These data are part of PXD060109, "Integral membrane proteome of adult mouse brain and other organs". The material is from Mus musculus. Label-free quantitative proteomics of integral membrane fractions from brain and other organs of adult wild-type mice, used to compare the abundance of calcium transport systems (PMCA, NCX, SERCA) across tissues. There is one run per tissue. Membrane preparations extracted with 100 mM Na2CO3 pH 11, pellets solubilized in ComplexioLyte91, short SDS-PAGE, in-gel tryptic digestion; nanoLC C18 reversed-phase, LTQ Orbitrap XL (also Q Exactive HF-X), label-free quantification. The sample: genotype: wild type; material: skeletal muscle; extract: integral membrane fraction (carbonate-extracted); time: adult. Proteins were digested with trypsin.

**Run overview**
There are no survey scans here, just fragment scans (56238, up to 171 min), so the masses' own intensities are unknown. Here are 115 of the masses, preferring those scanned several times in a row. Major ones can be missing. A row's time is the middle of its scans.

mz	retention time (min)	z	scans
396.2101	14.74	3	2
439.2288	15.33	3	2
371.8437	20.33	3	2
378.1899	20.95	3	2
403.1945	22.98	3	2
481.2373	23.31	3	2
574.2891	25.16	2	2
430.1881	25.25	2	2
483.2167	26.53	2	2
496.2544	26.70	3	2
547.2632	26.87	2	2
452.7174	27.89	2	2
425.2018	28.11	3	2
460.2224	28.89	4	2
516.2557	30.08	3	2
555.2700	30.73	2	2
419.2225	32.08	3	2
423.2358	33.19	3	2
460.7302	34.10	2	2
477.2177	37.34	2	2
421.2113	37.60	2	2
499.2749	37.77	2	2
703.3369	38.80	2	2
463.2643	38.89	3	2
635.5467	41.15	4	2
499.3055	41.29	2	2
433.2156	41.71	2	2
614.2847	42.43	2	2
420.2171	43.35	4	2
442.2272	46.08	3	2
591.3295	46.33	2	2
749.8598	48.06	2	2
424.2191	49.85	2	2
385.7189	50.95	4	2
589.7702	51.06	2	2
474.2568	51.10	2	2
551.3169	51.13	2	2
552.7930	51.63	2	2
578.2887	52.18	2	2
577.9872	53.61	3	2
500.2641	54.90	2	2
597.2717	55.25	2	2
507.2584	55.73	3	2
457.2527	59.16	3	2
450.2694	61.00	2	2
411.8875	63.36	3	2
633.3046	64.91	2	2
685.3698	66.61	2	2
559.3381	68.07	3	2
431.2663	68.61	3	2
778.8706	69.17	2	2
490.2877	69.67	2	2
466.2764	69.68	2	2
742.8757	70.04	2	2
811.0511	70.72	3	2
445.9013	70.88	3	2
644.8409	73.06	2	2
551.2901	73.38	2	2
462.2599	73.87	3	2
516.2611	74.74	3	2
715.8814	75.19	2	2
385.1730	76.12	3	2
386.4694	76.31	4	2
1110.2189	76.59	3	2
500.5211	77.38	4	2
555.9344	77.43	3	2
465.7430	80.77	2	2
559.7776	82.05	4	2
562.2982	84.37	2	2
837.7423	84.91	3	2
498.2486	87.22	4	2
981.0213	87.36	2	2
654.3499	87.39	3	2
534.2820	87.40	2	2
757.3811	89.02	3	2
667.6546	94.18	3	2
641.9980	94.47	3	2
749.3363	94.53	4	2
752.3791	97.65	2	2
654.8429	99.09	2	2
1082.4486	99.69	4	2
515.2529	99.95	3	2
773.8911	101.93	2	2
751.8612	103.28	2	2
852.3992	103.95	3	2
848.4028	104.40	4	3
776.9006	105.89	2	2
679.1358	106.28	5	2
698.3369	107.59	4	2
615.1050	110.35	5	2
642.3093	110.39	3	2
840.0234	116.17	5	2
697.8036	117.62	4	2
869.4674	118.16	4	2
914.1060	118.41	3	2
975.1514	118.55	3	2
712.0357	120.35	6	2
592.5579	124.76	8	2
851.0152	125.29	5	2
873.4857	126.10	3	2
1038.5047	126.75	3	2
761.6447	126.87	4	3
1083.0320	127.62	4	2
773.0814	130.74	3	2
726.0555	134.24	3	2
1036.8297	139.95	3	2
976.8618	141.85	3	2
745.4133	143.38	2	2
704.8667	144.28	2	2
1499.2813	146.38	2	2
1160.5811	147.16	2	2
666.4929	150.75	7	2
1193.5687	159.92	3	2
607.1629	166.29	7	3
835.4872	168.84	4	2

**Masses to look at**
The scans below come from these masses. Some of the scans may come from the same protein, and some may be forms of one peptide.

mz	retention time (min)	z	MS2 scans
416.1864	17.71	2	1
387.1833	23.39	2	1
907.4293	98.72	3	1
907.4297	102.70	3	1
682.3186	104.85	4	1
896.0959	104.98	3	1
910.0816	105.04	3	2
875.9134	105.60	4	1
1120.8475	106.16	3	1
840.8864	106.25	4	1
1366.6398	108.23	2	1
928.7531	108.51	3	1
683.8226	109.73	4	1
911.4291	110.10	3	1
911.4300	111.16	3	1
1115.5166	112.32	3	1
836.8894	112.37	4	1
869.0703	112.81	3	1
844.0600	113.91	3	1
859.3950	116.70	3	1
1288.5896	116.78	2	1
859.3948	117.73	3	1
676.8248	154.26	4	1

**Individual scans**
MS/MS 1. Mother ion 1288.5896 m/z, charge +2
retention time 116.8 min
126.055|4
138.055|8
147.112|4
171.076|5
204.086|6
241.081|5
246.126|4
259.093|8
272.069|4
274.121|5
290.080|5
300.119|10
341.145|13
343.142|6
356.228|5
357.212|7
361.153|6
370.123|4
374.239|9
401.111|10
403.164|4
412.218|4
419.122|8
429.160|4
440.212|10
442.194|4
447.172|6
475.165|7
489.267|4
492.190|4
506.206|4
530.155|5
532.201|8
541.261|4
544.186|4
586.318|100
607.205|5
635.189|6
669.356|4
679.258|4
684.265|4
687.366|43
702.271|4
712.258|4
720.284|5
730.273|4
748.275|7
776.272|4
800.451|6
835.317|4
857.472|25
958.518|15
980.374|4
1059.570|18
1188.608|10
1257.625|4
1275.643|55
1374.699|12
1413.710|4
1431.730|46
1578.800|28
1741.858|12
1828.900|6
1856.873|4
Leading candidate: STEEC[Carbamidomethyl]LS[Formyl]YFGVSETTGLTPDQVK, 85% or something else, 15%
Peaks accounted for: 147.112 = y1+, 171.076 = b2-H2O+, 241.081 = internal-EE-H2O, 246.126 = internal-C[Carbamidomethyl]L-CO, 259.093 = internal-EE, 272.069 = internal-EC[Carbamidomethyl]-H2O, 274.121 = internal-C[Carbamidomethyl]L, 290.080 = internal-EC[Carbamidomethyl], 300.119 = b3-H2O+, 341.145 = internal-PDQ, 356.228 = y3-H2O+, 357.212 = y3-NH3+, 374.239 = y3+, 401.111 = internal-EEC[Carbamidomethyl]-H2O, 403.164 = internal-EC[Carbamidomethyl]L, 419.122 = internal-EEC[Carbamidomethyl], 429.160 = b4-H2O+, 440.212 = internal-PDQV, 442.194 = internal-TPDQ, 447.172 = b4+, 489.267 = y4+, 586.318 = y5+, 607.205 = b5+, 669.356 = y6-H2O+, 687.366 = y6+, 702.271 = b6-H2O+, 720.284 = b6+, 800.451 = y7+, 835.317 = b7+, 857.472 = y8+, 958.518 = y9+, 980.374 = b8-H2O+, 1059.570 = y10+, 1188.608 = y11+, 1257.625 = y12-H2O+, 1275.643 = y12+, 1374.699 = y13+, 1413.710 = y14-H2O+, 1431.730 = y14+, 1578.800 = y15+, 1741.858 = y16+, 1856.873 = y17+

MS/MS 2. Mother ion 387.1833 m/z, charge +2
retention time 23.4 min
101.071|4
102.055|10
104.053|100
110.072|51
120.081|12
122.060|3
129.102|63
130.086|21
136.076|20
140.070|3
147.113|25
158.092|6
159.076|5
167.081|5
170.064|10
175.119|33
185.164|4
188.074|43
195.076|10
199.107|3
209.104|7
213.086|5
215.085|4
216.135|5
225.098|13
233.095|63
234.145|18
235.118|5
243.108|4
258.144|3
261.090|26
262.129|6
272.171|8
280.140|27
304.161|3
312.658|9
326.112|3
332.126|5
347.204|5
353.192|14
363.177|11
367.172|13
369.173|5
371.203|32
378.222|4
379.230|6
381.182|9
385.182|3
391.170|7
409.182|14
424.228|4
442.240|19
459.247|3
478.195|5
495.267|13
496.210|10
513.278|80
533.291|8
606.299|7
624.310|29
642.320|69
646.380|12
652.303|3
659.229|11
Leading candidate: MEAAHSK, 99%
Peaks accounted for: 102.055 = immonium E, 104.053 = immonium M, 110.072 = immonium H, 129.102 = y1-H2O+, 130.086 = y1-NH3+, 147.113 = y1+, 209.104 = internal-AH, 216.135 = y2-H2O+, 225.098 = internal-HS, 233.095 = a2+, 234.145 = y2+, 261.090 = b2+, 280.140 = internal-AAH, 312.658 = y6-H2O++, 332.126 = b3+, 353.192 = y3-H2O+, 367.172 = internal-AAHS, 371.203 = y3+, 409.182 = internal-EAAH, 424.228 = y4-H2O+, 442.240 = y4+, 495.267 = y5-H2O+, 513.278 = y5+, 624.310 = y6-H2O+, 642.320 = y6+

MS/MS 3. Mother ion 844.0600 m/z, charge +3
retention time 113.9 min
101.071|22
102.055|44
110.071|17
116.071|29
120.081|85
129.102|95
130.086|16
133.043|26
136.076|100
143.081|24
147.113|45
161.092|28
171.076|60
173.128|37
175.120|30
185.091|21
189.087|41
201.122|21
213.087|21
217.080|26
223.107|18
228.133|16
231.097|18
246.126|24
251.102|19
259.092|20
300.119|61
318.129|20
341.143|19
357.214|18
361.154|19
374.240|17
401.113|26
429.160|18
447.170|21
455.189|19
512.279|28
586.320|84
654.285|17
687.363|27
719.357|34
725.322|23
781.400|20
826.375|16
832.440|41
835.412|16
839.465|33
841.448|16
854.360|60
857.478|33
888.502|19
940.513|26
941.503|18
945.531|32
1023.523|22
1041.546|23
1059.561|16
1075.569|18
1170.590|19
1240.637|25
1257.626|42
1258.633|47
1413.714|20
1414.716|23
Against scan 1, the neutral mass is about 46.01 Da lighter. Shared peaks include scan 1's b4+, y1+, y3+, y5+, y6+ and y8+.
Leading candidate: STEEC[Carbamidomethyl]LSYFGVSETT[Dehydrated]GLTPDQVK, 65% or STEEC[Carbamidomethyl]LSYFGVSE[Dehydrated]TTGLTPDQVK, 10% or STEEC[Carbamidomethyl]LSYFGVSET[Dehydrated]TGLTPDQVK, 5% or something else, 20%
These differ only in where the modification sits.
Fragments explained for the leading candidate: 101.071 = immonium Q, 102.055 = immonium E, 120.081 = immonium F, 129.102 = y1-H2O+, 130.086 = y1-NH3+, 133.043 = immonium C(cam), 136.076 = immonium Y, 147.113 = y1+, 161.092 = a2+, 171.076 = b2-H2O+, 173.128 = internal-LS-CO, 185.091 = internal-TT[Dehydrated], 189.087 = b2+, 201.122 = internal-LS, 213.087 = internal-PD, 217.080 = internal-SE, 223.107 = internal-SY-CO, 228.133 = internal-QV, 231.097 = internal-TE, 251.102 = internal-SY, 259.092 = internal-EE, 300.119 = b3-H2O+, 318.129 = b3+, 341.143 = internal-PDQ, 357.214 = y3-NH3+, 361.154 = internal-C[Carbamidomethyl]LS, 374.240 = y3+, 429.160 = b4-H2O+, 447.170 = b4+, 455.189 = internal-SYFG, 512.279 = y10-H2O++, 586.320 = y5+, 687.363 = y6+, 839.465 = y8-H2O+, 857.478 = y8+, 940.513 = y9+, 1041.546 = y10+, 1170.590 = y11+, 1257.626 = y12+, 1258.633 = y12+ M+1, 1413.714 = y14+, 1414.716 = y14+ M+1

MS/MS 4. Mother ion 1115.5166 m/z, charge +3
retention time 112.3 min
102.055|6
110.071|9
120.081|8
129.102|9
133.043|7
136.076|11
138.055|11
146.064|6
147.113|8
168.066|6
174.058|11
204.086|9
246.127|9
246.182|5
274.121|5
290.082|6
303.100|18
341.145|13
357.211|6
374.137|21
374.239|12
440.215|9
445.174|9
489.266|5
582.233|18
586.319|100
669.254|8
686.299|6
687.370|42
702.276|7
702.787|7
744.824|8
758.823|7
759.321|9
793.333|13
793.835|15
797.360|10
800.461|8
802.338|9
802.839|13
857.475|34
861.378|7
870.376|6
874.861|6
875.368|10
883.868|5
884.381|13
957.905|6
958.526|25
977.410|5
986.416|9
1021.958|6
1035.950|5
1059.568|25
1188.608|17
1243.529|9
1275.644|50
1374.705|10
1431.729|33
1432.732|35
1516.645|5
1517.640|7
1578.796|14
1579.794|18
Compared with scan 1, this peptide measures about 768.36 Da heavier. Recurring here: that scan's y8+, y9+, y10+, y11+, y12+, y13+, y14+ and y15+.
Leading candidate: [Acetyl]-MEAAHSKSTEEC[Carbamidomethyl]LSYFGVSETTGLTPDQVK, 99%
Peaks accounted for: 102.055 = immonium E, 110.071 = immonium H, 120.081 = immonium F, 129.102 = y1-H2O+, 133.043 = immonium C(cam), 136.076 = immonium Y, 146.064 = a1+, 147.113 = y1+, 174.058 = b1+, 246.127 = internal-C[Carbamidomethyl]L-CO, 246.182 = y2+, 274.121 = internal-C[Carbamidomethyl]L, 290.082 = internal-EC[Carbamidomethyl], 303.100 = b2+, 341.145 = internal-PDQ, 357.211 = y3-NH3+, 374.137 = b3+, 374.239 = y3+, 440.215 = internal-PDQV, 445.174 = b4+, 489.266 = y4+, 582.233 = b5+, 586.319 = y5+, 687.370 = y6+, 702.276 = b12++, 758.823 = b13++, 759.321 = b13++ M+1, 793.333 = b14-H2O++, 793.835 = b14-NH3++, 797.360 = b7+, 802.338 = b14++, 802.839 = b14++ M+1, 857.475 = y8+, 874.861 = b15-H2O++, 875.368 = b15-H2O++ M+1, 883.868 = b15++, 884.381 = b8+, 958.526 = y9+, 977.410 = b17-NH3++, 1059.568 = y10+, 1188.608 = y11+, 1243.529 = b11+, 1275.644 = y12+, 1374.705 = y13+, 1431.729 = y14+, 1432.732 = y14+ M+1, 1516.645 = b13+, 1517.640 = b13+ M+1, 1578.796 = y15+, 1579.794 = y15+ M+1

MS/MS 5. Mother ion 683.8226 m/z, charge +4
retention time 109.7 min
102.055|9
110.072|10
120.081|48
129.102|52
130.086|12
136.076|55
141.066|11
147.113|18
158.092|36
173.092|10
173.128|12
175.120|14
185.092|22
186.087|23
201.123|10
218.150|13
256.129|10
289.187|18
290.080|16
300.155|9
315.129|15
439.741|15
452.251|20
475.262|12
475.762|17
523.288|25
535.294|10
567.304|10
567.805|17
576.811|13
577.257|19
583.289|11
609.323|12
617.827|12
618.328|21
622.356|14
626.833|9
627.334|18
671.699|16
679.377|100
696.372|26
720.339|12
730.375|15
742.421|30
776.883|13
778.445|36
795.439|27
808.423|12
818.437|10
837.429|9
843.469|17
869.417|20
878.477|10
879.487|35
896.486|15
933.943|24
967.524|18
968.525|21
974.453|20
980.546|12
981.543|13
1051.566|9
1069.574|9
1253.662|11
Leading candidate: STEEC[Carbamidomethyl]LSYFGVS[Formyl]ETTGLTPDQVKR, 20% or STEEC[Carbamidomethyl]LSYFGVSET[Formyl]TGLTPDQVKR, 10% or STEEC[Carbamidomethyl]LSYFGVSETT[Formyl]GLTPDQVKR, 10% or something else, 60%
These differ only in where the modification sits.
Fragments explained for the leading candidate: 102.055 = immonium E, 120.081 = immonium F, 136.076 = immonium Y, 158.092 = y1-NH3+, 175.120 = y1+, 730.375 = y13++, 742.421 = y6+, 808.423 = y15++, 843.469 = y7+

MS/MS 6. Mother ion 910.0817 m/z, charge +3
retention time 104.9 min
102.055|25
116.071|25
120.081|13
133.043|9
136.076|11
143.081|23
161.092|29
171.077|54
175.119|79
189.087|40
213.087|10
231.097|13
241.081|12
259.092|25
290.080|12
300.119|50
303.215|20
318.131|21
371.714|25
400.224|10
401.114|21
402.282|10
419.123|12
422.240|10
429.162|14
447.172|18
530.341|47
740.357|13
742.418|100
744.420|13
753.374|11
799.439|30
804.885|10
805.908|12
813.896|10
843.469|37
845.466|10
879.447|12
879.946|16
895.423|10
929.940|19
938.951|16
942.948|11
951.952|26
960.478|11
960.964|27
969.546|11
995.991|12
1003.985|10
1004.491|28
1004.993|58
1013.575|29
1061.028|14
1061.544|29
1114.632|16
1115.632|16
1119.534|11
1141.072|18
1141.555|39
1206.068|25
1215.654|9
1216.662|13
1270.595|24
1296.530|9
Leading candidate: STEEC[Carbamidomethyl]LSYFGVSETTGLTPDQVKR, carrying an aluminium ion in place of three protons (+23.958 Da) at an undetermined site, 90%
Peaks accounted for: 102.055 = immonium E, 120.081 = immonium F, 133.043 = immonium C(cam), 136.076 = immonium Y, 161.092 = a2+, 171.077 = b2-H2O+, 175.119 = y1+, 189.087 = b2+, 213.087 = internal-PD, 231.097 = internal-TE, 241.081 = internal-EE-H2O, 259.092 = internal-EE, 290.080 = internal-EC[Carbamidomethyl], 300.119 = b3-H2O+, 303.215 = y2+, 318.131 = b3+, 371.714 = y6++, 401.114 = internal-EEC[Carbamidomethyl]-H2O, 402.282 = y3+, 419.123 = internal-EEC[Carbamidomethyl], 422.240 = y7++, 429.162 = b4-H2O+, 447.172 = b4+, 530.341 = y4+, 742.418 = y6+, 843.469 = y7+, 879.946 = y16++, 995.991 = y18-H2O++, 1004.993 = y18++, 1013.575 = y9+, 1061.544 = y19++, 1114.632 = y10+, 1115.632 = y10+ M+1, 1141.555 = y20++, 1206.068 = y21++, 1215.654 = y11+, 1216.662 = y11+ M+1, 1270.595 = y22++

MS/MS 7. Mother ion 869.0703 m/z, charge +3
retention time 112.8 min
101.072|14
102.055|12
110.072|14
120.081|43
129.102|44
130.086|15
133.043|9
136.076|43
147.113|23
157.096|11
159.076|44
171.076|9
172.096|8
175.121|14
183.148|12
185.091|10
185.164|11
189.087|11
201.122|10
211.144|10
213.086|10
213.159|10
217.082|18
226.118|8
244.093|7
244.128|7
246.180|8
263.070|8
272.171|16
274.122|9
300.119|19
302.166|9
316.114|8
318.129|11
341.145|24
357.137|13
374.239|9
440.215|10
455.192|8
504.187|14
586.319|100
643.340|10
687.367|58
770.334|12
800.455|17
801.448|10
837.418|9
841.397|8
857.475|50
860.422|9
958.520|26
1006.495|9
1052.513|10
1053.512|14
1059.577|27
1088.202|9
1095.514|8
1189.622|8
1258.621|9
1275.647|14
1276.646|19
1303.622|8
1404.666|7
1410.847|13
Against scan 1, the neutral mass is about 29.02 Da heavier. Recurring here: scan 1's y3+, y5+, y6+, y7+, y8+, y9+, y10+ and y12+.
Leading candidate: STEE[Carbamidomethyl]C[Carbamidomethyl]LSYFGVSETTGLTPDQVK, 70% or something else, 30%
Peaks accounted for: 101.072 = immonium Q, 102.055 = immonium E, 120.081 = immonium F, 129.102 = y1-H2O+, 130.086 = y1-NH3+, 133.043 = immonium C(cam), 136.076 = immonium Y, 147.113 = y1+, 157.096 = internal-GV, 159.076 = internal-TG, 171.076 = b2-H2O+, 185.091 = internal-PD-CO, 189.087 = b2+, 201.122 = internal-LS, 213.086 = internal-PD, 217.082 = internal-SE, 226.118 = internal-GVS-H2O, 244.093 = internal-DQ, 244.128 = internal-GVS, 246.180 = y2+, 274.122 = internal-C[Carbamidomethyl]L, 300.119 = b3-H2O+, 316.114 = internal-EE[Carbamidomethyl], 318.129 = b3+, 341.145 = internal-PDQ, 374.239 = y3+, 440.215 = internal-PDQV, 455.192 = internal-SYFG, 504.187 = b4+, 586.319 = y5+, 687.367 = y6+, 800.455 = y7+, 857.475 = y8+, 958.520 = y9+, 1059.577 = y10+, 1258.621 = y12-NH3+, 1275.647 = y12+, 1276.646 = y12+ M+1

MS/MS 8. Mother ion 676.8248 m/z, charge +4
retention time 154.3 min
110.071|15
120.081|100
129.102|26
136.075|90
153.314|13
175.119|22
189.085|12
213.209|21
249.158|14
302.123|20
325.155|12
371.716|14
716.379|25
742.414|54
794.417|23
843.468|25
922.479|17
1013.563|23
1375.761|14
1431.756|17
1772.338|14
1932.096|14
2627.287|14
Compared with scan 6, this peptide measures about 23.95 Da lighter. Shared peaks include that scan's b2+, y1+, y6+, y6++, y7+ and y9+.
Leading candidate: STEEC[Carbamidomethyl]LSYFGVSETTGLTPDQVKR, 90%
Peaks accounted for: 120.081 = immonium F, 136.075 = immonium Y, 175.119 = y1+, 189.085 = b2+, 371.716 = y6++, 716.379 = y13++, 742.414 = y6+, 794.417 = y15++, 843.468 = y7+, 1013.563 = y9+, 1431.756 = y13+

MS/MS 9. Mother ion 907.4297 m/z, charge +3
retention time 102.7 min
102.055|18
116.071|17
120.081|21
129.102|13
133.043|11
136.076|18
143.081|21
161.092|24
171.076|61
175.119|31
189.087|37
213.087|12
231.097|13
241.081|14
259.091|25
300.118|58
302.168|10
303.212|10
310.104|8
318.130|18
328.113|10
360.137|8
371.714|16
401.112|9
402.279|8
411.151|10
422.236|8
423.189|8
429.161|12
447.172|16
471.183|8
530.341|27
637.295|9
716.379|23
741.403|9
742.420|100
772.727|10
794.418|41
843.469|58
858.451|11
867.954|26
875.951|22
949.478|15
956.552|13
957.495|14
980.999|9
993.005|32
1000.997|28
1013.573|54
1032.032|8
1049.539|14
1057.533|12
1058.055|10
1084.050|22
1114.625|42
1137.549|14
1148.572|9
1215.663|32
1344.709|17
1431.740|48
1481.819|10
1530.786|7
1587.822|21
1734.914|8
Leading candidate: not identified

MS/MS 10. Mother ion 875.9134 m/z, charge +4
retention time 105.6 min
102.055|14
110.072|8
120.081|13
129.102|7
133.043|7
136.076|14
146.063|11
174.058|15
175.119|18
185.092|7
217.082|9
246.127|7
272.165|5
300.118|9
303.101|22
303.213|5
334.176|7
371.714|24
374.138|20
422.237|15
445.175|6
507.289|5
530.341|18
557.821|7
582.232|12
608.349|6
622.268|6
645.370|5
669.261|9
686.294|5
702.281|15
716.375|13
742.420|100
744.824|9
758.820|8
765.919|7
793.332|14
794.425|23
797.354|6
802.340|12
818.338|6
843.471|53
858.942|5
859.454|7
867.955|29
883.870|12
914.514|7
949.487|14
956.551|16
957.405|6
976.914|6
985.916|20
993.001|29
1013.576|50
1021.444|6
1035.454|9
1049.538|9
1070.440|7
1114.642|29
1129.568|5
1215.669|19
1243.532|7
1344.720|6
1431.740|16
Compared with scan 4, this peptide measures about 156.10 Da heavier. Shared peaks include that scan's b4+, b5+, b7+, b11+, b12++, b13++, b14++ and b15++. Moved by the same mass: scan 4's y1+ to 303.213 (y2+ here), y3+ to 530.341 (y4+ here), y4+ to 645.370 (y5+ here), y5+ to 742.420 (y6+ here), y6+ to 843.471 (y7+ here).
Leading candidate: [Acetyl]-MEAAHSKSTEEC[Carbamidomethyl]LSYFGVSETTGLTPDQVKR, 99%
Peaks accounted for: 102.055 = immonium E, 110.072 = immonium H, 120.081 = immonium F, 133.043 = immonium C(cam), 136.076 = immonium Y, 146.063 = a1+, 174.058 = b1+, 175.119 = y1+, 217.082 = internal-SE, 303.101 = b2+, 303.213 = y2+, 371.714 = y6++, 374.138 = b3+, 422.237 = y7++, 445.175 = b4+, 507.289 = y9++, 530.341 = y4+, 557.821 = y10++, 582.232 = b5+, 622.268 = b11++, 645.370 = y5+, 669.261 = b6+, 702.281 = b12++, 716.375 = y13++, 742.420 = y6+, 758.820 = b13++, 765.919 = y14++, 793.332 = b14-H2O++, 794.425 = y15++, 797.354 = b7+, 802.340 = b14++, 843.471 = y7+, 858.942 = y16-H2O++, 859.454 = y16-NH3++, 867.955 = y16++, 883.870 = b15++, 949.487 = y17++, 956.551 = y8+, 957.405 = b16++, 976.914 = b17-H2O++, 985.916 = b17++, 993.001 = y18++, 1013.576 = y9+, 1035.454 = b18++, 1049.538 = y19++, 1070.440 = b19-NH3++, 1129.568 = y20++, 1215.669 = y11+, 1243.532 = b11+, 1344.720 = y12+, 1431.740 = y13+

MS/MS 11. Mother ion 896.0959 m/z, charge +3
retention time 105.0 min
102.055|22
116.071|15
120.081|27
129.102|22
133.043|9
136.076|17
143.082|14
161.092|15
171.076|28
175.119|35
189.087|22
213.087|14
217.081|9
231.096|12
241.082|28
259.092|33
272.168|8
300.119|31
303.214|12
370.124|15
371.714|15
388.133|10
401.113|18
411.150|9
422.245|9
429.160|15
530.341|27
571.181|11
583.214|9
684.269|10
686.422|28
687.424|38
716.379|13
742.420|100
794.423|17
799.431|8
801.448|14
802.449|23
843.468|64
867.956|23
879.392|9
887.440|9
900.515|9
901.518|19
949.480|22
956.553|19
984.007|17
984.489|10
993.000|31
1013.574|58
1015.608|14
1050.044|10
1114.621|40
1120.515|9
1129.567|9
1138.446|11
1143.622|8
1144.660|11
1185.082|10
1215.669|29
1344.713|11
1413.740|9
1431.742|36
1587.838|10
Compared with scan 8, the neutral mass is about 18.00 Da lighter. Shared peaks include that scan's y1+, y6+, y6++, y7+, y9+, y13+, y13++ and y15++.
Leading candidate: STEE[Dehydrated]C[Carbamidomethyl]LSYFGVSETTGLTPDQVKR, 80% or STE[Dehydrated]EC[Carbamidomethyl]LSYFGVSETTGLTPDQVKR, 5% or something else, 15%
These differ only in where the modification sits.
Fragments explained for the leading candidate: 102.055 = immonium E, 120.081 = immonium F, 133.043 = immonium C(cam), 136.076 = immonium Y, 161.092 = a2+, 171.076 = b2-H2O+, 175.119 = y1+, 189.087 = b2+, 213.087 = internal-PD, 217.081 = internal-SE, 231.096 = internal-TE, 241.082 = internal-EE[Dehydrated], 300.119 = b3-H2O+, 303.214 = y2+, 371.714 = y6++, 401.113 = internal-EE[Dehydrated]C[Carbamidomethyl], 411.150 = b4-H2O+, 429.160 = b4+, 530.341 = y4+, 571.181 = b5-H2O+, 684.269 = b6-H2O+, 716.379 = y13++, 742.420 = y6+, 794.423 = y15++, 843.468 = y7+, 867.956 = y16++, 949.480 = y17++, 956.553 = y8+, 984.489 = y18-NH3++, 993.000 = y18++, 1013.574 = y9+, 1114.621 = y10+, 1129.567 = y20++, 1138.446 = b10-H2O+, 1185.082 = y21++, 1215.669 = y11+, 1344.713 = y12+, 1413.740 = y13-H2O+, 1431.742 = y13+, 1587.838 = y15+

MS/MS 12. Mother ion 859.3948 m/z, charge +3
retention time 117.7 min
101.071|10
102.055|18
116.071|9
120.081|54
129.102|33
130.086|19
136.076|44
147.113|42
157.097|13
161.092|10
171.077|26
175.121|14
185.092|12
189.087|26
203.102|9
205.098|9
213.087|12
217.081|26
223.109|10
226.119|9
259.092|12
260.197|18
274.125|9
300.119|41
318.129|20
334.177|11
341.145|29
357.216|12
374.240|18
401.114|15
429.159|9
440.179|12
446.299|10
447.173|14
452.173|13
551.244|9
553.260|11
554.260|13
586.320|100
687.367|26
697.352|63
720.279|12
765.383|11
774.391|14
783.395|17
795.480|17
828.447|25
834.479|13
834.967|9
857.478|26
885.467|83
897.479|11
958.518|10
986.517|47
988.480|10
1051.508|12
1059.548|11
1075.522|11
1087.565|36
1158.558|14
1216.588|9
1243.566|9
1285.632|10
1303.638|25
Leading candidate: STEEC[Carbamidomethyl]LSYFGVSETTGLT[Formyl]PDQVK, 30% or STEEC[Carbamidomethyl]LSYFGVSETT[Formyl]GLTPDQVK, 15% or something else, 55%
These differ only in where the modification sits.
Fragments explained for the leading candidate: 101.071 = immonium Q, 102.055 = immonium E, 120.081 = immonium F, 129.102 = y1-H2O+, 130.086 = y1-NH3+, 136.076 = immonium Y, 147.113 = y1+, 157.097 = internal-GV, 161.092 = a2+, 171.077 = b2-H2O+, 185.092 = internal-PD-CO, 189.087 = b2+, 203.102 = internal-TT, 205.098 = internal-FG, 213.087 = internal-PD, 217.081 = internal-SE, 259.092 = internal-EE, 300.119 = b3-H2O+, 318.129 = b3+, 341.145 = internal-PDQ, 357.216 = y3-NH3+, 374.240 = y3+, 429.159 = b4-H2O+, 447.173 = b4+, 586.320 = y5+, 697.352 = y6-H2O+, 828.447 = y7+, 885.467 = y8+, 986.517 = y9+, 1087.565 = y10+, 1285.632 = y12-H2O+, 1303.638 = y12+

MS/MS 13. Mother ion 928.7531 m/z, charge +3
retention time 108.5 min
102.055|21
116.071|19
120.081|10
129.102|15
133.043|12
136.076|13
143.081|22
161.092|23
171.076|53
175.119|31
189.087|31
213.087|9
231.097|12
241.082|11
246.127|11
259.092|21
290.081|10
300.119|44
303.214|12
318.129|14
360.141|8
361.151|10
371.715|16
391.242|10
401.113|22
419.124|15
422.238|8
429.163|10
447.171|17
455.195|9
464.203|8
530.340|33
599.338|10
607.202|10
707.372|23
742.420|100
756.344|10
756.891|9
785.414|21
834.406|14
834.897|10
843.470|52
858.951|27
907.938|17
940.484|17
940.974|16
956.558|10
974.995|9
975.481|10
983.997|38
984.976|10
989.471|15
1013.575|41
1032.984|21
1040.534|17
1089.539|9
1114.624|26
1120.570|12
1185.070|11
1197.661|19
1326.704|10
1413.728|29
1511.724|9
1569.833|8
Against scan 8, this peptide measures about 79.97 Da heavier. Recurring here: that scan's b2+, y1+, y6+, y6++, y7+ and y9+. Moved by the same mass, divided by the ion's charge: that scan's y13+ to 1511.724, y15++ to 834.406.
Leading candidate: STEEC[Carbamidomethyl]LSYFGVSET[Phospho]TGLTPDQVKR, 90%
Peaks accounted for: 102.055 = immonium E, 120.081 = immonium F, 133.043 = immonium C(cam), 136.076 = immonium Y, 161.092 = a2+, 171.076 = b2-H2O+, 175.119 = y1+, 189.087 = b2+, 213.087 = internal-PD, 231.097 = internal-TE, 241.082 = internal-EE-H2O, 259.092 = internal-EE, 290.081 = internal-EC[Carbamidomethyl], 300.119 = b3-H2O+, 303.214 = y2+, 318.129 = b3+, 360.141 = internal-TEE, 361.151 = internal-C[Carbamidomethyl]LS, 371.715 = y6++, 401.113 = internal-EEC[Carbamidomethyl]-H2O, 419.124 = internal-EEC[Carbamidomethyl], 422.238 = y7++, 429.163 = b4-H2O+, 447.171 = b4+, 455.195 = internal-SYFG, 530.340 = y4+, 599.338 = y11-H3PO4++, 607.202 = b5+, 707.372 = y13-H3PO4++, 742.420 = y6+, 785.414 = y15-H3PO4++, 834.406 = y15++, 843.470 = y7+, 858.951 = y16-H3PO4++, 907.938 = y16++, 940.484 = y17-H3PO4++, 956.558 = y8+, 983.997 = y18-H3PO4++, 989.471 = y17++, 1013.575 = y9+, 1032.984 = y18++, 1040.534 = y19-H3PO4++, 1089.539 = y19++, 1114.624 = y10+, 1185.070 = y21-H3PO4++, 1197.661 = y11-H3PO4+, 1326.704 = y12-H3PO4+, 1413.728 = y13-H3PO4+, 1511.724 = y13+, 1569.833 = y15-H3PO4+

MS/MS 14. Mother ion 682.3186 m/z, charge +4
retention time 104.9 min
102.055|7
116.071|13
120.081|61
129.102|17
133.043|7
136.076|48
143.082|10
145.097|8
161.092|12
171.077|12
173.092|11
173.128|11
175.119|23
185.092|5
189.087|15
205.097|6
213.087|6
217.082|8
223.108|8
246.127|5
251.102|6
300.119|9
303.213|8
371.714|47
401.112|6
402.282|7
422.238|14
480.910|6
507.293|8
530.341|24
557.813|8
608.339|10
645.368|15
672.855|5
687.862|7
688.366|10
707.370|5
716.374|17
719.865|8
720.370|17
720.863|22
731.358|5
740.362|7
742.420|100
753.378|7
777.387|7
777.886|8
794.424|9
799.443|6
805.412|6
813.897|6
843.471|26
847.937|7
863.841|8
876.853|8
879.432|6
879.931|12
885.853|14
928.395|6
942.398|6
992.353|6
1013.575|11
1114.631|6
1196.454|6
Leading candidate: none found

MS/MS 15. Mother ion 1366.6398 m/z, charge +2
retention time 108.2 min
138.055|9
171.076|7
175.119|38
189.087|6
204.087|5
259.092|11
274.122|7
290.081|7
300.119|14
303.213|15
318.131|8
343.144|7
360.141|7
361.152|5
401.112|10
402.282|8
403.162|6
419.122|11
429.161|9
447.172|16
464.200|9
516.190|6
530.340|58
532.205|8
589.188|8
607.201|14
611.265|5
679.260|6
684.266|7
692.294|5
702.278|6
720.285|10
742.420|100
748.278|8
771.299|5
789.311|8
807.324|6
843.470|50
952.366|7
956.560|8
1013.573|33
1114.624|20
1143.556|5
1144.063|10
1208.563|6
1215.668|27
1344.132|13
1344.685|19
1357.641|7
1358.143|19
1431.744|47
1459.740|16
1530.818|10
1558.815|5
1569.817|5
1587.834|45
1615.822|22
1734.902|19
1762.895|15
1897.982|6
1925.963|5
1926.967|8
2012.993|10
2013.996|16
Against scan 8, this peptide measures about 27.99 Da heavier. Recurring here: that scan's b2+, y1+, y6+, y7+ and y9+. Shifted by that mass: scan 8's y13+ to 1459.740.
Leading candidate: STEEC[Carbamidomethyl]LSYFGVS[Formyl]ETTGLTPDQVKR, 70% or something else, 30%
Peaks accounted for: 171.076 = b2-H2O+, 175.119 = y1+, 189.087 = b2+, 259.092 = internal-EE, 274.122 = internal-C[Carbamidomethyl]L, 290.081 = internal-EC[Carbamidomethyl], 300.119 = b3-H2O+, 303.213 = y2+, 318.131 = b3+, 343.144 = internal-C[Carbamidomethyl]LS-H2O, 360.141 = internal-TEE, 361.152 = internal-C[Carbamidomethyl]LS, 401.112 = internal-EEC[Carbamidomethyl]-H2O, 402.282 = y3+, 403.162 = internal-EC[Carbamidomethyl]L, 419.122 = internal-EEC[Carbamidomethyl], 429.161 = b4-H2O+, 447.172 = b4+, 530.340 = y4+, 532.205 = internal-EEC[Carbamidomethyl]L, 589.188 = b5-H2O+, 607.201 = b5+, 692.294 = a6+, 702.278 = b6-H2O+, 720.285 = b6+, 742.420 = y6+, 789.311 = b7-H2O+, 807.324 = b7+, 843.470 = y7+, 952.366 = b8-H2O+, 956.560 = y8+, 1013.573 = y9+, 1114.624 = y10+, 1143.556 = y20++, 1144.063 = y20++ M+1, 1215.668 = y11+, 1357.641 = parent-H2O++, 1358.143 = parent-H2O++ M+1, 1459.740 = y13+, 1558.815 = y14+, 1615.822 = y15+, 1762.895 = y16+, 1925.963 = y17+, 1926.967 = y17+ M+1, 2012.993 = y18+, 2013.996 = y18+ M+1

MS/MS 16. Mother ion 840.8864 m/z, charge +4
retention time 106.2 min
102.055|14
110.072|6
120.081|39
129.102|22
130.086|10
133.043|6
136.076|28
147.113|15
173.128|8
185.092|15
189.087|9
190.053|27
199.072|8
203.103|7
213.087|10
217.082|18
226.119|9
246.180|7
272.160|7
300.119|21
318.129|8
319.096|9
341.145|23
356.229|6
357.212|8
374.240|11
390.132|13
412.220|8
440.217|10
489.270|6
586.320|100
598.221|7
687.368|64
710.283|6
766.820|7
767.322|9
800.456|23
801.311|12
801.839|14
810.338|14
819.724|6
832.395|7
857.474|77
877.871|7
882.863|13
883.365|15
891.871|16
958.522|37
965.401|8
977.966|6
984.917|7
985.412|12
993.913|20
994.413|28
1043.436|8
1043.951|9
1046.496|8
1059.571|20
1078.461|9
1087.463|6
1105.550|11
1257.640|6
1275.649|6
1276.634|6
Compared with scan 4, this peptide measures about 15.99 Da heavier. Recurring here: that scan's y3+, y4+, y5+, y6+, y8+, y9+, y10+ and y12+. Shifted by that mass, divided by the ion's charge: scan 4's b1+ to 190.053, b2+ to 319.096, b3+ to 390.132, b12++ to 710.283, b13++ to 766.820.
Leading candidate: [Acetyl]-M[Oxidation]EAAHSKSTEEC[Carbamidomethyl]LSYFGVSETTGLTPDQVK, 99%
Peaks accounted for: 102.055 = immonium E, 110.072 = immonium H, 120.081 = immonium F, 129.102 = y1-H2O+, 130.086 = y1-NH3+, 133.043 = immonium C(cam), 136.076 = immonium Y, 147.113 = y1+, 185.092 = internal-PD-CO, 189.087 = internal-ST, 190.053 = b1+, 199.072 = internal-SE-H2O, 203.103 = internal-TT, 213.087 = internal-PD, 217.082 = internal-SE, 246.180 = y2+, 272.160 = internal-TGL, 300.119 = internal-STE-H2O, 318.129 = internal-STE, 319.096 = b2+, 341.145 = internal-PDQ, 356.229 = y3-H2O+, 357.212 = y3-NH3+, 374.240 = y3+, 390.132 = b3+, 440.217 = internal-PDQV, 489.270 = y4+, 586.320 = y5+, 687.368 = y6+, 710.283 = b12++, 766.820 = b13++, 767.322 = b13++ M+1, 800.456 = y7+, 810.338 = b14++, 857.474 = y8+, 882.863 = b15-H2O++, 883.365 = b8-NH3+, 891.871 = b15++, 958.522 = y9+, 965.401 = b16++, 984.917 = b17-H2O++, 985.412 = b17-NH3++, 993.913 = b17++, 994.413 = b17++ M+1, 1043.436 = b18++, 1059.571 = y10+, 1078.461 = b19-NH3++, 1257.640 = y12-H2O+, 1275.649 = y12+

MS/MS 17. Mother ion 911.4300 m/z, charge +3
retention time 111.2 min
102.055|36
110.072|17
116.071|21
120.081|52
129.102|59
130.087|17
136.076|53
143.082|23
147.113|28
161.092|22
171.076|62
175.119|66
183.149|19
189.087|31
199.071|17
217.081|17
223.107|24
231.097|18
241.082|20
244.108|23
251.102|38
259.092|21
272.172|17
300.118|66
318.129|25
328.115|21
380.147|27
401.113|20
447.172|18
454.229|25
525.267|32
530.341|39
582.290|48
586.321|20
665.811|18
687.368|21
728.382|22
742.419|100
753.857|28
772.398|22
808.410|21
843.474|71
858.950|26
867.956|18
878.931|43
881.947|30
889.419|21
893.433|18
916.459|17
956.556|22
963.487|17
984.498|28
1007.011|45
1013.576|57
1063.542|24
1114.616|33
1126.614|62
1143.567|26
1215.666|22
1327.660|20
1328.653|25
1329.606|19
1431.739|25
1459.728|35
Relative to scan 8, the neutral mass is about 28.00 Da heavier. Shared peaks include that scan's b2+, y1+, y6+, y7+ and y9+. Moved by the same mass, divided by the ion's charge: scan 8's y13+ to 1459.728, y15++ to 808.410.
Leading candidate: STEEC[Carbamidomethyl]LSYFGVS[Formyl]ETTGLTPDQVKR, 80% or something else, 20%
Peaks accounted for: 102.055 = immonium E, 120.081 = immonium F, 136.076 = immonium Y, 161.092 = a2+, 171.076 = b2-H2O+, 175.119 = y1+, 189.087 = b2+, 223.107 = internal-SY-CO, 231.097 = internal-TE, 241.082 = internal-EE-H2O, 251.102 = internal-SY, 259.092 = internal-EE, 300.118 = b3-H2O+, 318.129 = b3+, 447.172 = b4+, 530.341 = y4+, 742.419 = y6+, 808.410 = y15++, 843.474 = y7+, 881.947 = y16++, 956.556 = y8+, 963.487 = y17++, 1007.011 = y18++, 1013.576 = y9+, 1063.542 = y19++, 1114.616 = y10+, 1143.567 = y20++, 1215.666 = y11+, 1327.660 = y12-NH3+, 1328.653 = y12-NH3+ M+1, 1459.728 = y13+

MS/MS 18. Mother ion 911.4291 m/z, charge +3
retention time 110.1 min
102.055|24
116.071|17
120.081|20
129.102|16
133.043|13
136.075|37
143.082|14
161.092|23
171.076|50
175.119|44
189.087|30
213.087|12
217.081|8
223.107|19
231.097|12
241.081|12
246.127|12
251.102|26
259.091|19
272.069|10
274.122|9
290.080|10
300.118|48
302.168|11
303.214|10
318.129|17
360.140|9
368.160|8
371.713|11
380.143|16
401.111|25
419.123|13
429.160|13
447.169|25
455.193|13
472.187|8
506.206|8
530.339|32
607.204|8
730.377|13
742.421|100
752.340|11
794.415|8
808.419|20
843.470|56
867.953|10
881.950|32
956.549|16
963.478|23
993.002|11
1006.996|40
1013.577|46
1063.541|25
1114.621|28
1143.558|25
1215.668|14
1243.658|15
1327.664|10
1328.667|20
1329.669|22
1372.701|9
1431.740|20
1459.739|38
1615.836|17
Against scan 8, this peptide measures about 28.00 Da heavier. The peaks in common include scan 8's b2+, y1+, y6+, y6++, y7+ and y9+. Shifted by that mass, divided by the ion's charge: that scan's y13+ to 1459.739, y13++ to 730.377, y15++ to 808.419.
Leading candidate: STEEC[Carbamidomethyl]LSYFGVSET[Formyl]TGLTPDQVKR, 60% or STEEC[Carbamidomethyl]LSYFGVS[Formyl]ETTGLTPDQVKR, 25% or something else, 15%
These differ only in where the modification sits.
Fragments explained for the leading candidate: 102.055 = immonium E, 120.081 = immonium F, 133.043 = immonium C(cam), 136.075 = immonium Y, 161.092 = a2+, 171.076 = b2-H2O+, 175.119 = y1+, 189.087 = b2+, 213.087 = internal-PD, 217.081 = internal-SE, 223.107 = internal-SY-CO, 231.097 = internal-TE, 241.081 = internal-EE-H2O, 246.127 = internal-C[Carbamidomethyl]L-CO, 251.102 = internal-SY, 259.091 = internal-EE, 272.069 = internal-EC[Carbamidomethyl]-H2O, 274.122 = internal-C[Carbamidomethyl]L, 290.080 = internal-EC[Carbamidomethyl], 300.118 = b3-H2O+, 303.214 = y2+, 318.129 = b3+, 360.140 = internal-TEE, 368.160 = internal-YFG, 371.713 = y6++, 401.111 = internal-EEC[Carbamidomethyl]-H2O, 419.123 = internal-EEC[Carbamidomethyl], 429.160 = b4-H2O+, 447.169 = b4+, 455.193 = internal-SYFG, 530.339 = y4+, 607.204 = b5+, 730.377 = y13++, 742.421 = y6+, 808.419 = y15++, 843.470 = y7+, 881.950 = y16++, 956.549 = y8+, 963.478 = y17++, 1006.996 = y18++, 1013.577 = y9+, 1063.541 = y19++, 1114.621 = y10+, 1143.558 = y20++, 1243.658 = y11+, 1372.701 = y12+, 1459.739 = y13+, 1615.836 = y15+

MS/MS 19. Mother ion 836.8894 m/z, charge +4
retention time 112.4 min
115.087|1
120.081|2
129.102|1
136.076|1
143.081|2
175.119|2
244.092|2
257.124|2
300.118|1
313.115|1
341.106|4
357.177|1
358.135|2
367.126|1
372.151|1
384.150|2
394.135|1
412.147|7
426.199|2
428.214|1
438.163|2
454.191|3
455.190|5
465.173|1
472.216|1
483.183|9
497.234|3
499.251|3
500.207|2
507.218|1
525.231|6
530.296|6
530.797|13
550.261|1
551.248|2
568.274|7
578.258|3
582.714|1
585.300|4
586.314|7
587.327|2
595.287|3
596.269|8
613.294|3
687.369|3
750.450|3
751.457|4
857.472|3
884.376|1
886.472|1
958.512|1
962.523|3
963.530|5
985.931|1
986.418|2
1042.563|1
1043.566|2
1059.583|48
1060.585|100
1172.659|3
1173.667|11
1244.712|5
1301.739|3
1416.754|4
Same neutral mass as scan 4, at another charge and at about the same time. Recurring here: scan 4's b8+, y5+, y6+, y8+, y9+ and y10+.
Leading candidate: [Acetyl]-MEAAHSKSTEEC[Carbamidomethyl]LSYFGVSETTGLTPDQVK, 60% or something else, 40%
Peaks accounted for: 120.081 = immonium F, 129.102 = y1-H2O+, 136.076 = immonium Y, 455.190 = internal-SYFG, 530.296 = y10++, 586.314 = y5+, 687.369 = y6+, 857.472 = y8+, 884.376 = b8+, 958.512 = y9+, 985.931 = b17++, 1059.583 = y10+

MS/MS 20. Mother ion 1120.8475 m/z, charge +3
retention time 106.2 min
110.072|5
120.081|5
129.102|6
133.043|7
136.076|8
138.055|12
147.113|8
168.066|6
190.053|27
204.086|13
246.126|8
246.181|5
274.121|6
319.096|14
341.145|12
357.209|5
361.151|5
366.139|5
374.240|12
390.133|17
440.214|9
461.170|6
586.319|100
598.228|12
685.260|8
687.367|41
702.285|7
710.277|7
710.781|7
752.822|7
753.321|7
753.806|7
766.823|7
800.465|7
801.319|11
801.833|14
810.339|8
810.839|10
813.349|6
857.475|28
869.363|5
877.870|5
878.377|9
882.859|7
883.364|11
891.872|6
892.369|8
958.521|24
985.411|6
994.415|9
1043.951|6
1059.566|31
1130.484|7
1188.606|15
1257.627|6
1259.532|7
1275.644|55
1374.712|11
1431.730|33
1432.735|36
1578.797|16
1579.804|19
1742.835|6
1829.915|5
Same neutral mass as scan 16, in a different charge state and at about the same time. Shared peaks include scan 16's y2+, y3+, y5+, y6+, y8+, y9+, y10+ and y12+.
Leading candidate: [Acetyl]-M[Oxidation]EAAHSKSTEEC[Carbamidomethyl]LSYFGVSETTGLTPDQVK, 99%
Peaks accounted for: 110.072 = immonium H, 120.081 = immonium F, 129.102 = y1-H2O+, 133.043 = immonium C(cam), 136.076 = immonium Y, 147.113 = y1+, 190.053 = b1+, 246.126 = internal-C[Carbamidomethyl]L-CO, 246.181 = y2+, 274.121 = internal-C[Carbamidomethyl]L, 319.096 = b2+, 341.145 = internal-PDQ, 361.151 = internal-C[Carbamidomethyl]LS, 374.240 = y3+, 390.133 = b3+, 440.214 = internal-PDQV, 461.170 = b4+, 586.319 = y5+, 598.228 = b5+, 685.260 = b6+, 687.367 = y6+, 710.277 = b12++, 710.781 = b12++ M+1, 766.823 = b13++, 810.339 = b14++, 810.839 = b14++ M+1, 813.349 = b7+, 857.475 = y8+, 882.859 = b15-H2O++, 883.364 = b8-NH3+, 891.872 = b15++, 892.369 = b15++ M+1, 958.521 = y9+, 1059.566 = y10+, 1130.484 = b10+, 1188.606 = y11+, 1257.627 = y12-H2O+, 1275.644 = y12+, 1374.712 = y13+, 1431.730 = y14+, 1432.735 = y14+ M+1, 1578.797 = y15+, 1579.804 = y15+ M+1

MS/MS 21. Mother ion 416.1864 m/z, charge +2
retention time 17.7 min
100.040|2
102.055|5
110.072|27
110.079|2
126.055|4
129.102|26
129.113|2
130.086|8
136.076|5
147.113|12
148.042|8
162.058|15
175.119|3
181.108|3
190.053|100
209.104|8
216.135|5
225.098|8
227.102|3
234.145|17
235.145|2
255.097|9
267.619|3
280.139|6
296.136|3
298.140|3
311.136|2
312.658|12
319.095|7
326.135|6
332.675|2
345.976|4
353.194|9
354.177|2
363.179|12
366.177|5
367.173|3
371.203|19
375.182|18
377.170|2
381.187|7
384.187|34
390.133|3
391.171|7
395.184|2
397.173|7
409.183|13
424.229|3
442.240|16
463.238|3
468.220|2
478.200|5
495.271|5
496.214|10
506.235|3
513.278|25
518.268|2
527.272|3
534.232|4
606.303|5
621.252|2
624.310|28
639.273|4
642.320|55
Compared with scan 16, this peptide measures about 2529.16 Da lighter. The peaks in common include scan 16's b1+, b2+, b3+ and y1+.
Leading candidate: [Acetyl]-M[Oxidation]EAAHSK, 99%
Peaks accounted for: 102.055 = immonium E, 110.072 = immonium H, 129.102 = y1-H2O+, 130.086 = y1-NH3+, 147.113 = y1+, 162.058 = a1+, 181.108 = internal-AH-CO, 190.053 = b1+, 209.104 = internal-AH, 216.135 = y2-H2O+, 225.098 = internal-HS, 234.145 = y2+, 255.097 = b2-CH4SO+, 280.139 = internal-AAH, 296.136 = internal-AHS, 312.658 = y6-H2O++, 319.095 = b2+, 326.135 = b3-CH4SO+, 353.194 = y3-H2O+, 354.177 = y3-NH3+, 367.173 = internal-AAHS, 371.203 = y3+, 384.187 = parent-CH4SO++, 390.133 = b3+, 397.173 = b4-CH4SO+, 409.183 = internal-EAAH, 424.229 = y4-H2O+, 442.240 = y4+, 495.271 = y5-H2O+, 513.278 = y5+, 534.232 = b5-CH4SO+, 624.310 = y6-H2O+, 642.320 = y6+

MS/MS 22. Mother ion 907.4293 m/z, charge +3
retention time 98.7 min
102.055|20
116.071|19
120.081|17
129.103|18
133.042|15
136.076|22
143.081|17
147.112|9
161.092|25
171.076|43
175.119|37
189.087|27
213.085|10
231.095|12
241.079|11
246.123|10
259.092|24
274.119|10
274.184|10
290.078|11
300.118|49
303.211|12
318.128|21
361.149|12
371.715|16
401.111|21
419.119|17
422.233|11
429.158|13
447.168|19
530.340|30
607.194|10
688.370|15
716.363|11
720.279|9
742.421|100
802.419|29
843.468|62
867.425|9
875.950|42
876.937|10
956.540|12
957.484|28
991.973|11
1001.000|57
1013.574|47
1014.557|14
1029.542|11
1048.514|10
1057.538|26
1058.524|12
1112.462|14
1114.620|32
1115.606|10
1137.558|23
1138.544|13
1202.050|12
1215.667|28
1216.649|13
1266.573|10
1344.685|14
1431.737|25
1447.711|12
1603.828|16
Leading candidate: no confident match

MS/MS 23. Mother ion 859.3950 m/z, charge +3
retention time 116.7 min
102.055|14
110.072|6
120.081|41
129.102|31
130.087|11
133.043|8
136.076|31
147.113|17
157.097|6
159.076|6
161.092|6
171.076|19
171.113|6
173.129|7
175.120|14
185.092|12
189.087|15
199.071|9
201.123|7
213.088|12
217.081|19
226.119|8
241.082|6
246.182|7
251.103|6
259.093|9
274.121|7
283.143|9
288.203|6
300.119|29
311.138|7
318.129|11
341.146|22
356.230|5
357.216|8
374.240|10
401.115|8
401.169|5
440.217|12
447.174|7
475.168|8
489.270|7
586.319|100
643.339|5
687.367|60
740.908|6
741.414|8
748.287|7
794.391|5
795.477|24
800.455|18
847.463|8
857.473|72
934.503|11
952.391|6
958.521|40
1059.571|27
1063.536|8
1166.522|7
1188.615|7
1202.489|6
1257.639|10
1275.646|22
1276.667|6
Same neutral mass and time as scan 1, whose y5+, y6+, y7+, y8+, y9+, y10+, y11+ and y12+ recur. So it is probably the same peptide, though this scan can't settle it alone.
Leading candidate: unidentified

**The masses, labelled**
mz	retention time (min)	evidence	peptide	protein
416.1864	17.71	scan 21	[Acetyl]-M[Oxidation]EAAHSK	Atp2a1
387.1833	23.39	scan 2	MEAAHSK	Atp2a1
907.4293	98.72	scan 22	unknown	-
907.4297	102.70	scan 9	unknown	-
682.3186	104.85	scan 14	unknown	-
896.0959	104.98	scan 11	STEE[Dehydrated]C[Carbamidomethyl]LSYFGVSETTGLTPDQVKR (site uncertain)	Atp2a1
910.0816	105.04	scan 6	STEEC[Carbamidomethyl]LSYFGVSETTGLTPDQVKR with an aluminium ion in place of three protons (+23.958 Da); the site is not settled	Atp2a1
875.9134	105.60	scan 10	[Acetyl]-MEAAHSKSTEEC[Carbamidomethyl]LSYFGVSETTGLTPDQVKR	Atp2a1
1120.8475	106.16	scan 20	[Acetyl]-M[Oxidation]EAAHSKSTEEC[Carbamidomethyl]LSYFGVSETTGLTPDQVK	Atp2a1
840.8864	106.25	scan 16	[Acetyl]-M[Oxidation]EAAHSKSTEEC[Carbamidomethyl]LSYFGVSETTGLTPDQVK	Atp2a1
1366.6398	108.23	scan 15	STEEC[Carbamidomethyl]LSYFGVS[Formyl]ETTGLTPDQVKR (uncertain)	Atp2a1, if the peptide is right
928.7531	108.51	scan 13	STEEC[Carbamidomethyl]LSYFGVSET[Phospho]TGLTPDQVKR	Atp2a1
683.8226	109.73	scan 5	STEEC[Carbamidomethyl]LSYFGVS[Formyl]ETTGLTPDQVKR (only a guess)	Atp2a1, if the peptide is right
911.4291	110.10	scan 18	STEEC[Carbamidomethyl]LSYFGVSET[Formyl]TGLTPDQVKR (site uncertain)	Atp2a1
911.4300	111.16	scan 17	STEEC[Carbamidomethyl]LSYFGVS[Formyl]ETTGLTPDQVKR (uncertain)	Atp2a1, if the peptide is right
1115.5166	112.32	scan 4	[Acetyl]-MEAAHSKSTEEC[Carbamidomethyl]LSYFGVSETTGLTPDQVK	Atp2a1
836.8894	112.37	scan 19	[Acetyl]-MEAAHSKSTEEC[Carbamidomethyl]LSYFGVSETTGLTPDQVK (uncertain)	Atp2a1, if the peptide is right
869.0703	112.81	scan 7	STEE[Carbamidomethyl]C[Carbamidomethyl]LSYFGVSETTGLTPDQVK (uncertain)	Atp2a1, if the peptide is right
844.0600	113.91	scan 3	STEEC[Carbamidomethyl]LSYFGVSETT[Dehydrated]GLTPDQVK (uncertain)	Atp2a1, if the peptide is right
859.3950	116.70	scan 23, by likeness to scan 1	STEEC[Carbamidomethyl]LS[Formyl]YFGVSETTGLTPDQVK	Atp2a1
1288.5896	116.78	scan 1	STEEC[Carbamidomethyl]LS[Formyl]YFGVSETTGLTPDQVK	Atp2a1
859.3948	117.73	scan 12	STEEC[Carbamidomethyl]LSYFGVSETTGLT[Formyl]PDQVK (only a guess)	Atp2a1, if the peptide is right
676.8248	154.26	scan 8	STEEC[Carbamidomethyl]LSYFGVSETTGLTPDQVKR	Atp2a1

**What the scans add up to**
- Scans 1, 2, 4, 6, 8, 10, 11, 13, 16, 18, 20 and 21: 5 peptides of Sarcoplasmic/endoplasmic reticulum calcium ATPase 1 (Atp2a1, Q8R429). These scans cover residues 1-31 of its 994 residues. Scans 3, 5, 7, 12, 15, 17 and 19 may belong here too.